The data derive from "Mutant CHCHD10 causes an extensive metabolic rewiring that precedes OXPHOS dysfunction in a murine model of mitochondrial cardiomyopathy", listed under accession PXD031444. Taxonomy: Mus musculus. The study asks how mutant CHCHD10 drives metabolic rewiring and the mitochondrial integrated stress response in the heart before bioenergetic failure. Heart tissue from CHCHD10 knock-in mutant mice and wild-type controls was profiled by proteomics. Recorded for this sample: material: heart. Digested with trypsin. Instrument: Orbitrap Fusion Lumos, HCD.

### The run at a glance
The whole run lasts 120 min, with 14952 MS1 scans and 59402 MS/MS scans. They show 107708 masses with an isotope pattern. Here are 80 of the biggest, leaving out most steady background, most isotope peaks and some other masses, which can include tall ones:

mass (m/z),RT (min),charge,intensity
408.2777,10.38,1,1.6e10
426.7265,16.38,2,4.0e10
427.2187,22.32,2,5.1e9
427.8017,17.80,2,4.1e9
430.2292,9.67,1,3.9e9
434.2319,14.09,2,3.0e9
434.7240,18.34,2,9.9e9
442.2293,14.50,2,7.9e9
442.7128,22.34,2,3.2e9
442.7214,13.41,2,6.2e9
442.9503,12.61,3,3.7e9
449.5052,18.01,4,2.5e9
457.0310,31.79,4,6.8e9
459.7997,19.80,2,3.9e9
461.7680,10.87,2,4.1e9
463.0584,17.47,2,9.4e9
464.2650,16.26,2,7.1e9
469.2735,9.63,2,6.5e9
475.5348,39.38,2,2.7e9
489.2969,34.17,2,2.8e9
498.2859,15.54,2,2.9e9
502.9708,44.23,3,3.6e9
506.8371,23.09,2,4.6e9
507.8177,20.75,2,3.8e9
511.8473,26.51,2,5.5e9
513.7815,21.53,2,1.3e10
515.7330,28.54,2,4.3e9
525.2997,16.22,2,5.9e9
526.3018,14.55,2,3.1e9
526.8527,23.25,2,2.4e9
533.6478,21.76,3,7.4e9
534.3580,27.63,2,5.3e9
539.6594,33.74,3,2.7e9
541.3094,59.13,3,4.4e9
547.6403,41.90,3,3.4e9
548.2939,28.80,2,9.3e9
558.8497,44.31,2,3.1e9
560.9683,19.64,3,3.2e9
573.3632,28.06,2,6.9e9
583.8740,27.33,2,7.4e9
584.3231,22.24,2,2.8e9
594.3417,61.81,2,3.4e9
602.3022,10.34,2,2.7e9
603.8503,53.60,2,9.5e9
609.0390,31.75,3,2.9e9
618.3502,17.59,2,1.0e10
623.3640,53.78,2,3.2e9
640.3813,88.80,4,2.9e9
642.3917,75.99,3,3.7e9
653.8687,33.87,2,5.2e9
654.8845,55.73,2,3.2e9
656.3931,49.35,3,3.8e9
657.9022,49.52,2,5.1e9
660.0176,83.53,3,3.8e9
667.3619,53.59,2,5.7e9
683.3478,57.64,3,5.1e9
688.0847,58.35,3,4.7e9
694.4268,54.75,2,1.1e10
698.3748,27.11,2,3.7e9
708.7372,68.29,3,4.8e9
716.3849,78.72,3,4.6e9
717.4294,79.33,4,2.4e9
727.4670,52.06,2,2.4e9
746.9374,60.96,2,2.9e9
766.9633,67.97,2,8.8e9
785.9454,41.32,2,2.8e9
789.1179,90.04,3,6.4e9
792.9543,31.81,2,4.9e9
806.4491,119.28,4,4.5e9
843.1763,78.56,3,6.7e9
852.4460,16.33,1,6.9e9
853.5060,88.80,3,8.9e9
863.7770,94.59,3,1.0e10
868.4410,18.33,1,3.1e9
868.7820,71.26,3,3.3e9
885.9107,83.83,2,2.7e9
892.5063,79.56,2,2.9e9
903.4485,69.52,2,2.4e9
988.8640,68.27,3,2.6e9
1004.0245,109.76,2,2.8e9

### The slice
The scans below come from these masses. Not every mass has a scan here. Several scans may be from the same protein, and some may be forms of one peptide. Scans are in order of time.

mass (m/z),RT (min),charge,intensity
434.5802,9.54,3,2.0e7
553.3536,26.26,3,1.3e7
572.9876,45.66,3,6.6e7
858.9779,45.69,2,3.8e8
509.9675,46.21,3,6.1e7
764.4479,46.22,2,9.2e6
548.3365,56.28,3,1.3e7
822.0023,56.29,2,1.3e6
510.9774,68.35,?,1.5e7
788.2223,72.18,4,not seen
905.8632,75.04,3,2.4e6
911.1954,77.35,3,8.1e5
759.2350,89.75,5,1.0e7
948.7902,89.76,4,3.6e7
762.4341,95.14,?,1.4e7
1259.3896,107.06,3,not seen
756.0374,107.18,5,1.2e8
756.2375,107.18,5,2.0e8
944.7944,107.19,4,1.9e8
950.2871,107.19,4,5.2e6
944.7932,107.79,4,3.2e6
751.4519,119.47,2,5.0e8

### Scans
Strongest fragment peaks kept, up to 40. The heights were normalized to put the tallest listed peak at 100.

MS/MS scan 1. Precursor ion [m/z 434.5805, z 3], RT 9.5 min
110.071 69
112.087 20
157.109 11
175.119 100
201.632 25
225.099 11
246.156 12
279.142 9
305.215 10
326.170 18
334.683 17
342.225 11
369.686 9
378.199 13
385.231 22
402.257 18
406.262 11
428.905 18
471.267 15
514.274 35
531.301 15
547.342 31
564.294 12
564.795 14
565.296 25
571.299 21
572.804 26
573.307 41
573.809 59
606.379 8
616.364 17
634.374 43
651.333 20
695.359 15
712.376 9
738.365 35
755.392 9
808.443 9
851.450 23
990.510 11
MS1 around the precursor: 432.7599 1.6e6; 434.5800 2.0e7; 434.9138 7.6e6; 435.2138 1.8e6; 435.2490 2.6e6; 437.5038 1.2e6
Shortlist:
1) (+304.21)-ELSHEARR, 0.99
Identified fragments: 110.071 is imm H, 112.087 is imm R-NH3, 157.109 is y1-H2O, 175.119 is y1, 201.632 is y3(2+), 225.099 is internal SH, 305.215 is whole tag, 326.170 is y5-NH3(2+), 334.683 is y5(2+), 369.686 is y6-NH3(2+), 378.199 is y6(2+), 385.231 is y3-NH3, 402.257 is y3, 406.262 is a1, 428.905 is precursor-NH3(3+), 514.274 is y4-NH3, 531.301 is y4, 547.342 is b2, 606.379 is a3, 616.364 is b3-H2O, 634.374 is b3, 651.333 is y5-NH3, 738.365 is y6-NH3, 755.392 is y6, 851.450 is y7-NH3

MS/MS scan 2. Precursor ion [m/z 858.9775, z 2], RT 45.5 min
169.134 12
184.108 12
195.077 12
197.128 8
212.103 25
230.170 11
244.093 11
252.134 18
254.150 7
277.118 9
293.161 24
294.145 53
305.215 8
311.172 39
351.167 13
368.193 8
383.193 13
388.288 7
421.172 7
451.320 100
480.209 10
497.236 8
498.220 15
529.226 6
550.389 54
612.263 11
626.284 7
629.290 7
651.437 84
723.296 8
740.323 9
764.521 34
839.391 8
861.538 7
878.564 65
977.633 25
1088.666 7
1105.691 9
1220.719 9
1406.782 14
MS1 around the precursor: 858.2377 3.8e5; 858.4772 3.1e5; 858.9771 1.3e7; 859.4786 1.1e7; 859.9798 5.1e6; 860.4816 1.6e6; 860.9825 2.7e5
Shortlist:
1) NPVGEDQVNLTVK(+304.21), 0.99
Identified fragments: 169.134 is internal PV-CO, 184.108 is a2, 195.077 is b2-NH3, 197.128 is internal PV, 212.103 is b2, 244.093 is internal DQ, 254.150 is internal PVG, 293.161 is b3-H2O, 294.145 is b3-NH3, 305.215 is whole tag, 311.172 is b3, 351.167 is b4-NH3, 368.193 is b4, 383.193 is internal PVGE, 451.320 is y1, 480.209 is b5-NH3, 497.236 is b5, 498.220 is internal PVGED, 550.389 is y2, 612.263 is b6, 651.437 is y3, 723.296 is b7-NH3, 740.323 is b7, 764.521 is y4, 839.391 is b8, 861.538 is y5-NH3, 878.564 is y5, 977.633 is y6, 1088.666 is y7-NH3, 1105.691 is y7, 1220.719 is y8, 1406.782 is y10

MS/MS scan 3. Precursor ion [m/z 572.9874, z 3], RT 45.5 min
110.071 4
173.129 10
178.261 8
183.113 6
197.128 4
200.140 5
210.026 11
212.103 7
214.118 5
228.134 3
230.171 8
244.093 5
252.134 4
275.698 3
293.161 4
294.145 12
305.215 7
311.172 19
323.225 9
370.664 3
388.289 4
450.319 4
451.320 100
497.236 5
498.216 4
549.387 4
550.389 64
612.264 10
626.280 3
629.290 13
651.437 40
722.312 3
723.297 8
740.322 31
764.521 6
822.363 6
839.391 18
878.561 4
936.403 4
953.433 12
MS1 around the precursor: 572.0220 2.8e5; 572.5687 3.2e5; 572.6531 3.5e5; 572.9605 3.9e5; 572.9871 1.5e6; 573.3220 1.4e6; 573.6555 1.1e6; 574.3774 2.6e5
The same neutral mass as scan 2, in a different charge state and at about the same time. The peaks in common include scan 2's b6, b7, b8, y1, y2, y3, y4 and y5.
Shortlist:
1) NPVGEDQVNLTVK(+304.21), 0.99
Identified fragments: 197.128 is internal PV, 200.140 is internal QV-CO, 212.103 is b2, 214.118 is internal VN, 228.134 is internal QV, 244.093 is internal DQ, 275.698 is y2(2+), 293.161 is b3-H2O, 294.145 is b3-NH3, 305.215 is whole tag, 311.172 is b3, 451.320 is y1, 497.236 is b5, 498.216 is internal PVGED, 550.389 is y2, 612.264 is b6, 626.280 is internal PVGEDQ, 651.437 is y3, 722.312 is b7-H2O, 723.297 is b7-NH3, 740.322 is b7, 764.521 is y4, 822.363 is b8-NH3, 839.391 is b8, 878.561 is y5, 936.403 is b9-NH3, 953.433 is b9

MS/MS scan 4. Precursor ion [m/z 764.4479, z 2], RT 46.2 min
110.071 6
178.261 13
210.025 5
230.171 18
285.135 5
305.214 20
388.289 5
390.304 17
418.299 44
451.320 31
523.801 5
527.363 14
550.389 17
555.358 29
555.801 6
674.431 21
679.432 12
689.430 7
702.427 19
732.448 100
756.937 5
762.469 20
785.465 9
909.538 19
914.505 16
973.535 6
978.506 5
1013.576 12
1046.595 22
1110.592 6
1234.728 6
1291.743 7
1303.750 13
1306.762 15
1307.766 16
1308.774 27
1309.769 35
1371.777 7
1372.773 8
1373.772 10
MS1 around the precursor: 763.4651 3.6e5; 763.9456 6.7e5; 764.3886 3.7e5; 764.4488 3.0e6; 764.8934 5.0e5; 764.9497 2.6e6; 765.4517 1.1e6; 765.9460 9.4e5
Shortlist:
1) (+304.21)-LHFM(+15.99)EVK(+304.21), 0.99
Identified fragments: 110.071 is imm H, 305.214 is whole tag, 390.304 is a1, 418.299 is b1, 451.320 is y1, 523.801 is y6-CH4SO(2+), 527.363 is a2, 550.389 is y2, 555.358 is b2, 555.801 is y6(2+), 674.431 is a3, 679.432 is y3, 702.427 is b3, 732.448 is precursor-CH4SO(2+), 762.469 is y4-CH4SO, 785.465 is b4-CH4SO, 909.538 is y5-CH4SO, 914.505 is b5-CH4SO, 973.535 is y5, 978.506 is b5, 1013.576 is b6-CH4SO, 1046.595 is y6-CH4SO, 1110.592 is y6

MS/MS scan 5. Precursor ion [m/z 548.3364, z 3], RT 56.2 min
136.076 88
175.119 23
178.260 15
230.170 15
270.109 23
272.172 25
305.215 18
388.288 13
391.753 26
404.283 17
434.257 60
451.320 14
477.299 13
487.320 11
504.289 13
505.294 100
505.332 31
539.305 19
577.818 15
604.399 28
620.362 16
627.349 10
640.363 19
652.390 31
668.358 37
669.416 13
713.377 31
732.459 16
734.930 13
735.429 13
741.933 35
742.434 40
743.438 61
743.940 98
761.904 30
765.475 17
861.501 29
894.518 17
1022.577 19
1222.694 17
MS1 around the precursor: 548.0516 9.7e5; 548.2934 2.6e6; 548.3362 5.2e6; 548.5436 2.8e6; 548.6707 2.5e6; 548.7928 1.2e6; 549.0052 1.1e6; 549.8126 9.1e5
Shortlist:
1) (+304.21)-VTVQEILQRPR, 0.99
Identified fragments: 175.119 is y1, 272.172 is y2, 305.215 is whole tag, 391.753 is y6(2+), 404.283 is b1, 487.320 is b2-H2O, 505.332 is b2, 539.305 is y4-NH3, 604.399 is b3, 620.362 is y10(2+), 652.390 is y5-NH3, 669.416 is y5, 732.459 is b4, 765.475 is y6-NH3, 861.501 is b5, 894.518 is y7-NH3, 1022.577 is y8-NH3, 1222.694 is y10-NH3

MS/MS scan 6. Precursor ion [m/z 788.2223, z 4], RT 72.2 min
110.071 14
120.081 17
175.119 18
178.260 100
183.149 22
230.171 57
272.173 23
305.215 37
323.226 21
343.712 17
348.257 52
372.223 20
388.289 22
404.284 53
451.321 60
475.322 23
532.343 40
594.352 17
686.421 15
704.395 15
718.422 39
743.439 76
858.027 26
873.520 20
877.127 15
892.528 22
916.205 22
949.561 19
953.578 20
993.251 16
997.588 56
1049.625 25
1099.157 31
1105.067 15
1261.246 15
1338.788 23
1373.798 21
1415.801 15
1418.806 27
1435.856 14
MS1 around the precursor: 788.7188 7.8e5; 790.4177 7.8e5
Compared with scan 5, the neutral mass is about 1506.87 Da heavier. The peaks in common include scan 5's b1, y1 and y2. Shifted by that mass, divided by the ion's charge: scan 5's y10(2+) to 1373.798 (y23(2+) here).
Shortlist:
1) (+304.21)-VAGPGGPIVTK(+304.21)EPVTVQEILQRPR, 0.99
Identified fragments: 175.119 is y1, 272.173 is y2, 305.215 is whole tag, 404.284 is b1, 475.322 is b2, 532.343 is b3, 686.421 is b5, 718.422 is y12(2+), 743.439 is b6, 858.027 is b12(2+), 873.520 is y21(3+), 892.528 is y22(3+), 916.205 is y23(3+), 953.578 is b8, 1049.625 is y15(2+), 1099.157 is y16(2+), 1261.246 is y20(2+), 1338.788 is y11, 1373.798 is y23(2+), 1418.806 is y12-NH3, 1435.856 is y12

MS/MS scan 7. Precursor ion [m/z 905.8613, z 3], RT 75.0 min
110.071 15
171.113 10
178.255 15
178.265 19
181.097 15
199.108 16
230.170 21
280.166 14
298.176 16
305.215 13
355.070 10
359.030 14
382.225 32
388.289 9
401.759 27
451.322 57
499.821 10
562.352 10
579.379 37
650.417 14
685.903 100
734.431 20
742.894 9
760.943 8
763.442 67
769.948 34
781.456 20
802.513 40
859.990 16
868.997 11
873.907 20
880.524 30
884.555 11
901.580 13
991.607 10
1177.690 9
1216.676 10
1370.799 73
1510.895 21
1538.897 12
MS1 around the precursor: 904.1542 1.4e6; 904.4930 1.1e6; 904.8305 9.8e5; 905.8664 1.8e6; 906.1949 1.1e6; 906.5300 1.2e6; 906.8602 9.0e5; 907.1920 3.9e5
Shortlist:
1) (+304.21)-LRLDVPISGDPAPTVVW(+15.99)QK(+304.21), 0.90
Identified fragments: 171.113 is internal PT-CO, 181.097 is internal PT-H2O, 199.108 is internal PT, 280.166 is internal PIS-H2O, 298.176 is internal PIS, 305.215 is whole tag, 401.759 is b4(2+), 451.322 is y1, 499.821 is b6(2+), 562.352 is y2-NH3, 579.379 is y2, 685.903 is b10(2+), 734.431 is b11(2+), 760.943 is b12-H2O(2+), 763.442 is y3-H2O, 769.948 is b12(2+), 781.456 is y3, 802.513 is b4, 859.990 is b14-H2O(2+), 868.997 is b14(2+), 880.524 is y4, 884.555 is b5-NH3, 901.580 is b5, 1177.690 is y7, 1370.799 is b10, 1510.895 is a12, 1538.897 is b12

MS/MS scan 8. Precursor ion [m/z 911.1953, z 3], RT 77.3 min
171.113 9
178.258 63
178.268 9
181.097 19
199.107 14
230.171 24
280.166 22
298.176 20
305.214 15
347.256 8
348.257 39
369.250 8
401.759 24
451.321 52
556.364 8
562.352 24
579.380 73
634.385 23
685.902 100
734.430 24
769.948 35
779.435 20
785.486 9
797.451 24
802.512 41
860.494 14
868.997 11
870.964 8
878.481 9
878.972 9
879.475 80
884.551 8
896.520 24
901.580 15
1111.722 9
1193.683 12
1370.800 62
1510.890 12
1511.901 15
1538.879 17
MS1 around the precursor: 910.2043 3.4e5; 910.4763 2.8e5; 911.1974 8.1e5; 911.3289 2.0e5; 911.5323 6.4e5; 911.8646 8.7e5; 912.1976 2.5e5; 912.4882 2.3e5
Relative to scan 7, the neutral mass is about 16.00 Da heavier. Recurring here: scan 7's b10, b10(2+), b11(2+), b12, b12(2+), b14(2+), y1 and y2. Moved by the same mass: scan 7's y3 to 797.451, y4 to 896.520, y7 to 1193.683.
Shortlist:
1) (+304.21)-LRLDVPISGDPAPTVVW(+31.99)QK(+304.21), 0.90
Identified fragments: 171.113 is internal PT-CO, 181.097 is internal PT-H2O, 199.107 is internal PT, 280.166 is internal PIS-H2O, 298.176 is internal PIS, 305.214 is whole tag, 401.759 is b4(2+), 451.321 is y1, 556.364 is b7(2+), 562.352 is y2-NH3, 579.380 is y2, 685.902 is b10(2+), 734.430 is b11(2+), 769.948 is b12(2+), 779.435 is y3-H2O, 785.486 is b4-NH3, 797.451 is y3, 802.512 is b4, 860.494 is b14-NH3(2+), 868.997 is b14(2+), 884.551 is b5-NH3, 896.520 is y4, 901.580 is b5, 1111.722 is b7, 1193.683 is y7, 1370.800 is b10, 1510.890 is a12, 1511.901 is a12 M+1, 1538.879 is b12

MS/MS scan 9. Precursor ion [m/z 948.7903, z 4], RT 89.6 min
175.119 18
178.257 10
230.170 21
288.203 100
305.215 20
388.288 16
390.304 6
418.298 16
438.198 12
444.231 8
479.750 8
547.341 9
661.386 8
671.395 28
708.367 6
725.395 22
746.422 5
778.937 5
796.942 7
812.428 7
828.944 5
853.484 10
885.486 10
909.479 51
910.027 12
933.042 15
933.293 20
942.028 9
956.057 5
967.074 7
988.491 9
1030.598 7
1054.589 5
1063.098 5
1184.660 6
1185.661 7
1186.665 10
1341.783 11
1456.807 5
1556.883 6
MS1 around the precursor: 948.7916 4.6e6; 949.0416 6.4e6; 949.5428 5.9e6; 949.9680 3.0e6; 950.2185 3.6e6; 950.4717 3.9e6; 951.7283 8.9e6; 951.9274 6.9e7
Shortlist:
1) (+304.21)-IENM(+15.99)EDK(+304.21)ATLILQIVDK(+304.21)PSPPQDIR, 0.99
Identified fragments: 175.119 is y1, 288.203 is y2, 305.215 is whole tag, 390.304 is a1, 418.298 is b1, 438.198 is internal PPQD, 547.341 is b2, 661.386 is b3, 671.395 is y9(2+), 708.367 is y6-NH3, 725.395 is y6, 812.428 is y7, 828.944 is b9(2+), 885.486 is b10(2+), 909.479 is y8, 942.028 is b11(2+), 988.491 is b6-CH4SO, 1341.783 is y9, 1456.807 is y10

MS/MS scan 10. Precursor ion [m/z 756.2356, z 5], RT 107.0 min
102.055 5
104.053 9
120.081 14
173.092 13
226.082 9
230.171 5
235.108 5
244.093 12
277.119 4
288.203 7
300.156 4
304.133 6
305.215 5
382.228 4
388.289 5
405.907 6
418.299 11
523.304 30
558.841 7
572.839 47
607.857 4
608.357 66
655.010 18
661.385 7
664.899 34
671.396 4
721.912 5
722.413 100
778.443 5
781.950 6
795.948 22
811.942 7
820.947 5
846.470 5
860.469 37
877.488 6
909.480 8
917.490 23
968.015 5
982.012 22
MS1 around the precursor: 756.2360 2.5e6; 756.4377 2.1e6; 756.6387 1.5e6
Shortlist:
1) (+304.21)-IENMEDK(+304.21)ATLILQIVDK(+304.21)PSPPQDIR isolated at M+1, 0.85
Identified fragments: 102.055 is imm E, 104.053 is imm M, 288.203 is y2, 305.215 is whole tag, 418.299 is b1, 661.385 is b3, 671.396 is y9(2+), 778.443 is y11(2+), 811.942 is b9-H2O(2+), 820.947 is b9(2+), 877.488 is b10(2+), 909.480 is y8

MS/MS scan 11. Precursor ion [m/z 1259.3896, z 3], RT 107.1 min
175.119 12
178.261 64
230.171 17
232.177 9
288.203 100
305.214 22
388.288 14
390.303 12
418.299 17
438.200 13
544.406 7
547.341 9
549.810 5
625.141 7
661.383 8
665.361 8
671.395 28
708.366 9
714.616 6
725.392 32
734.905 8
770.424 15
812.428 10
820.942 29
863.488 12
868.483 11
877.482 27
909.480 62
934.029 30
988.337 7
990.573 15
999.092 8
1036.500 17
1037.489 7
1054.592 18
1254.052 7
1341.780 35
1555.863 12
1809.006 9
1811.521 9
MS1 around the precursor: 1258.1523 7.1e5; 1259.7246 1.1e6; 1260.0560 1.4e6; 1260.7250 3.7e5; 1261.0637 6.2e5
Compared with scan 9, this peptide measures about 15.99 Da lighter. The peaks in common include scan 9's b3, y1, y2, y6, y7, y8, y9 and y9(2+). Shifted by that mass, divided by the ion's charge: scan 9's b9(2+) to 820.942, b10(2+) to 877.482, b11(2+) to 934.029.
Shortlist:
1) (+304.21)-IENMEDK(+304.21)ATLILQIVDK(+304.21)PSPPQDIR, 0.99
Identified fragments: 175.119 is y1, 288.203 is y2, 305.214 is whole tag, 390.303 is a1, 418.299 is b1, 438.200 is internal PPQD, 547.341 is b2, 661.383 is b3, 671.395 is y9(2+), 708.366 is y6-NH3, 725.392 is y6, 734.905 is b7(2+), 770.424 is b8(2+), 812.428 is y7, 820.942 is b9(2+), 868.483 is b10-H2O(2+), 877.482 is b10(2+), 909.480 is y8, 934.029 is b11(2+), 990.573 is b12(2+), 1036.500 is b6, 1054.592 is b13(2+), 1341.780 is y9, 1555.863 is y11

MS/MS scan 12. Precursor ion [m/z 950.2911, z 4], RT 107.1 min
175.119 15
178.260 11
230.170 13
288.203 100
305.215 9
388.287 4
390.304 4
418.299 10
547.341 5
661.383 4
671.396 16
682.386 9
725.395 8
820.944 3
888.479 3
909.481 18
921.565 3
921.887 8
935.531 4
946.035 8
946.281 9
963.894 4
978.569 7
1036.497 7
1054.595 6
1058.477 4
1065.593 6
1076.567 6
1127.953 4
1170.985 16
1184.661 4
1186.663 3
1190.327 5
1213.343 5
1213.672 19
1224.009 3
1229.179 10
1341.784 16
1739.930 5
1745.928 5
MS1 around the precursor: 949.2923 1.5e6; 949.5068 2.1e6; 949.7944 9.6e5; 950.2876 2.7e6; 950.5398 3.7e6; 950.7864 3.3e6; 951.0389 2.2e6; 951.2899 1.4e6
Shortlist: unknown

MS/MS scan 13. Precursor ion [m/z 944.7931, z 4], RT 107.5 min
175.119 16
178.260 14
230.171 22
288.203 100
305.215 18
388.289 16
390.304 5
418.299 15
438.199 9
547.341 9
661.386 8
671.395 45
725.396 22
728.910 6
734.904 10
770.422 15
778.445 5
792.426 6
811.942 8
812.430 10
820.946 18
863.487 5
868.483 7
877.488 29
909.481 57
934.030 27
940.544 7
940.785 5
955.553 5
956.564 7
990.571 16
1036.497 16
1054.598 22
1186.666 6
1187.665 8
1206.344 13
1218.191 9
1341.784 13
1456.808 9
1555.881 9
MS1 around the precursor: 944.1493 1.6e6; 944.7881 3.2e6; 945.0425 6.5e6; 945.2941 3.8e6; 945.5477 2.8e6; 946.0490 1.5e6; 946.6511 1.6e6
Same neutral mass as scan 11, in a different charge state and at about the same time. Recurring here: that scan's y1, y2, y6, y7, y8, y9, y9(2+) and y11.
Shortlist:
1) (+304.21)-IENMEDK(+304.21)ATLILQIVDK(+304.21)PSPPQDIR, 0.99
Identified fragments: 175.119 is y1, 288.203 is y2, 305.215 is whole tag, 390.304 is a1, 418.299 is b1, 438.199 is internal PPQD, 547.341 is b2, 661.386 is b3, 671.395 is y9(2+), 725.396 is y6, 728.910 is y10(2+), 734.904 is b7(2+), 770.422 is b8(2+), 778.445 is y11(2+), 792.426 is b4, 811.942 is b9-H2O(2+), 812.430 is y7, 820.946 is b9(2+), 868.483 is b10-H2O(2+), 877.488 is b10(2+), 909.481 is y8, 934.030 is b11(2+), 940.544 is precursor-NH3(4+), 955.553 is y14(2+), 956.564 is b17(3+), 990.571 is b12(2+), 1036.497 is b6, 1054.598 is b13(2+), 1218.191 is b16(2+), 1341.784 is y9, 1456.808 is y10, 1555.881 is y11

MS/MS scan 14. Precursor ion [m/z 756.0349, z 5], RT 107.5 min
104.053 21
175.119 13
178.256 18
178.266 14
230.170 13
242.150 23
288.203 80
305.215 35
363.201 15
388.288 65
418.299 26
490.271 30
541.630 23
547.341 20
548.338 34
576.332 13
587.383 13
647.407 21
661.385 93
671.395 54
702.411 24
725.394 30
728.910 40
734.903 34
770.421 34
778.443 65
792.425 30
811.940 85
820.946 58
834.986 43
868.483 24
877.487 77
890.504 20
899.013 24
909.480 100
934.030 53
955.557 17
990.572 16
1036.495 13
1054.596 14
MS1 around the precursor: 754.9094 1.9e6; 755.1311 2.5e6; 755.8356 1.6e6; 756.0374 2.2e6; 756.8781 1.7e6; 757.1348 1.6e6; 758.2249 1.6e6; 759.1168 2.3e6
Same neutral mass as scan 13, at another charge and at about the same time. Recurring here: scan 13's y1, y2, y6, y8, y9(2+), y10(2+), y11(2+) and y14(2+).
Shortlist:
1) (+304.21)-IENMEDK(+304.21)ATLILQIVDK(+304.21)PSPPQDIR, 0.99
Identified fragments: 104.053 is imm M, 175.119 is y1, 242.150 is internal LQ, 288.203 is y2, 305.215 is whole tag, 363.201 is y6(2+), 418.299 is b1, 547.341 is b2, 548.338 is internal DK(+304.21), 647.407 is internal VDK(+304.21), 661.385 is b3, 671.395 is y9(2+), 725.394 is y6, 728.910 is y10(2+), 734.903 is b7(2+), 770.421 is b8(2+), 778.443 is y11(2+), 792.425 is b4, 811.940 is b9-H2O(2+), 820.946 is b9(2+), 834.986 is y12(2+), 868.483 is b10-H2O(2+), 877.487 is b10(2+), 890.504 is y13-NH3(2+), 899.013 is y13(2+), 909.480 is y8, 934.030 is b11(2+), 955.557 is y14(2+), 990.572 is b12(2+), 1036.495 is b6, 1054.596 is b13(2+)

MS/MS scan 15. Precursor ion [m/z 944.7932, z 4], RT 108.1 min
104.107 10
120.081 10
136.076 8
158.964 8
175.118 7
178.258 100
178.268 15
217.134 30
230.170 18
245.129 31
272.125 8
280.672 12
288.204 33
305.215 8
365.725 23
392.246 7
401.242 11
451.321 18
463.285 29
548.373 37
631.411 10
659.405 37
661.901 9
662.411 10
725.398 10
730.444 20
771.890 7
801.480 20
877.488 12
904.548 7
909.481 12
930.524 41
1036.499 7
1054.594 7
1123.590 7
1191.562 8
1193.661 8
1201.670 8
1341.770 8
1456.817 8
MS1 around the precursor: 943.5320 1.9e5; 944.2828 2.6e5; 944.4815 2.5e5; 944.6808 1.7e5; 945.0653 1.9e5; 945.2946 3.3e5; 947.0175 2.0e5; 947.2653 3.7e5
The same precursor as scan 13. Recurring here: scan 13's b10(2+), b13(2+), y1, y2, y6, y8, y9 and y10.
Shortlist:
1) (+304.21)-IENMEDK(+304.21)ATLILQIVDK(+304.21)PSPPQDIR, 0.90
Identified fragments: 175.118 is y1, 288.204 is y2, 305.215 is whole tag, 725.398 is y6, 877.488 is b10(2+), 909.481 is y8, 1036.499 is b6, 1054.594 is b13(2+), 1341.770 is y9, 1456.817 is y10

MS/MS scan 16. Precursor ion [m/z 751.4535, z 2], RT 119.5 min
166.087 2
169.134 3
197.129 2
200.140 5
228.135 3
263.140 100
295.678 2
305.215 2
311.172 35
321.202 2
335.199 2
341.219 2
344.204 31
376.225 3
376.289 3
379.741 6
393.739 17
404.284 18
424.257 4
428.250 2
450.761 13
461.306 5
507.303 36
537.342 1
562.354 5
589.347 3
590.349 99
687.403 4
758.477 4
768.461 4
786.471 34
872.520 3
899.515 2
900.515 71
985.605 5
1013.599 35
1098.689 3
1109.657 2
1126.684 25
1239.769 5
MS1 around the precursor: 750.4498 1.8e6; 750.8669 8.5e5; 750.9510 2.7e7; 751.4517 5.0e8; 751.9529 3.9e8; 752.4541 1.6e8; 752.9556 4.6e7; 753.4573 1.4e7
Shortlist:
1) (+304.21)-VGEPVNLLIPF, 0.99
Identified fragments: 166.087 is y1, 169.134 is internal PV-CO, 197.129 is internal PV, 200.140 is internal NL-CO, 228.135 is internal NL, 263.140 is y2, 305.215 is whole tag, 311.172 is internal PVN, 341.219 is internal NLL, 376.225 is y3, 376.289 is a1, 404.284 is b1, 424.257 is internal PVNL, 461.306 is b2, 537.342 is internal PVNLL, 562.354 is a3, 590.349 is b3, 687.403 is b4, 758.477 is a5, 768.461 is b5-H2O, 786.471 is b5, 872.520 is a6, 900.515 is b6, 985.605 is a7, 1013.599 is b7, 1098.689 is a8, 1109.657 is b8-NH3, 1126.684 is b8, 1239.769 is b9

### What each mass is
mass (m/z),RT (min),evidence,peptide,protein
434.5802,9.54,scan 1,(+304.21)-ELSHEARR,Mybpc3
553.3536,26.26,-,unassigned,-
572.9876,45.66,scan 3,NPVGEDQVNLTVK(+304.21),Mybpc3
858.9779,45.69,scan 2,NPVGEDQVNLTVK(+304.21),Mybpc3
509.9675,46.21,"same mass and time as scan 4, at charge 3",(+304.21)-LHFM(+15.99)EVK(+304.21),Mybpc3
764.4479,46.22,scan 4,(+304.21)-LHFM(+15.99)EVK(+304.21),Mybpc3
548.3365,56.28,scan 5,(+304.21)-VTVQEILQRPR,Mybpc3
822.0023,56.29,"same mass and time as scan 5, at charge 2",(+304.21)-VTVQEILQRPR,Mybpc3
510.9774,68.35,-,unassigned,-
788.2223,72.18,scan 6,(+304.21)-VAGPGGPIVTK(+304.21)EPVTVQEILQRPR,Mybpc3
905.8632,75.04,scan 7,(+304.21)-LRLDVPISGDPAPTVVW(+15.99)QK(+304.21),Mybpc3
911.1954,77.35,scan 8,(+304.21)-LRLDVPISGDPAPTVVW(+31.99)QK(+304.21),Mybpc3
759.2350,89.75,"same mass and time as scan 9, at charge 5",(+304.21)-IENM(+15.99)EDK(+304.21)ATLILQIVDK(+304.21)PSPPQDIR,Mybpc3
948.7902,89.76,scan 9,(+304.21)-IENM(+15.99)EDK(+304.21)ATLILQIVDK(+304.21)PSPPQDIR,Mybpc3
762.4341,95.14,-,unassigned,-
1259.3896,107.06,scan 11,(+304.21)-IENMEDK(+304.21)ATLILQIVDK(+304.21)PSPPQDIR,Mybpc3
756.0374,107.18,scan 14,(+304.21)-IENMEDK(+304.21)ATLILQIVDK(+304.21)PSPPQDIR,Mybpc3
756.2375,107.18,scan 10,(+304.21)-IENMEDK(+304.21)ATLILQIVDK(+304.21)PSPPQDIR isolated at M+1,Mybpc3
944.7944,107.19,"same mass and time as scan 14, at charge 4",(+304.21)-IENMEDK(+304.21)ATLILQIVDK(+304.21)PSPPQDIR,Mybpc3
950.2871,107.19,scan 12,unassigned,-
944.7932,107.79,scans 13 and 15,(+304.21)-IENMEDK(+304.21)ATLILQIVDK(+304.21)PSPPQDIR,Mybpc3
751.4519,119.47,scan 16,(+304.21)-VGEPVNLLIPF,Mybpc3

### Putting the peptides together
- Scans 1, 2, 3, 4, 5, 6, 7, 8, 9, 10, 11, 13, 14, 15 and 16: 8 peptides of Myosin-binding protein C, cardiac-type (Mybpc3, O70468). These scans cover residues 625-631, 663-681, 751-763, 824-831, 945-968, 983-993 and 1045-1069 of its 1270 residues.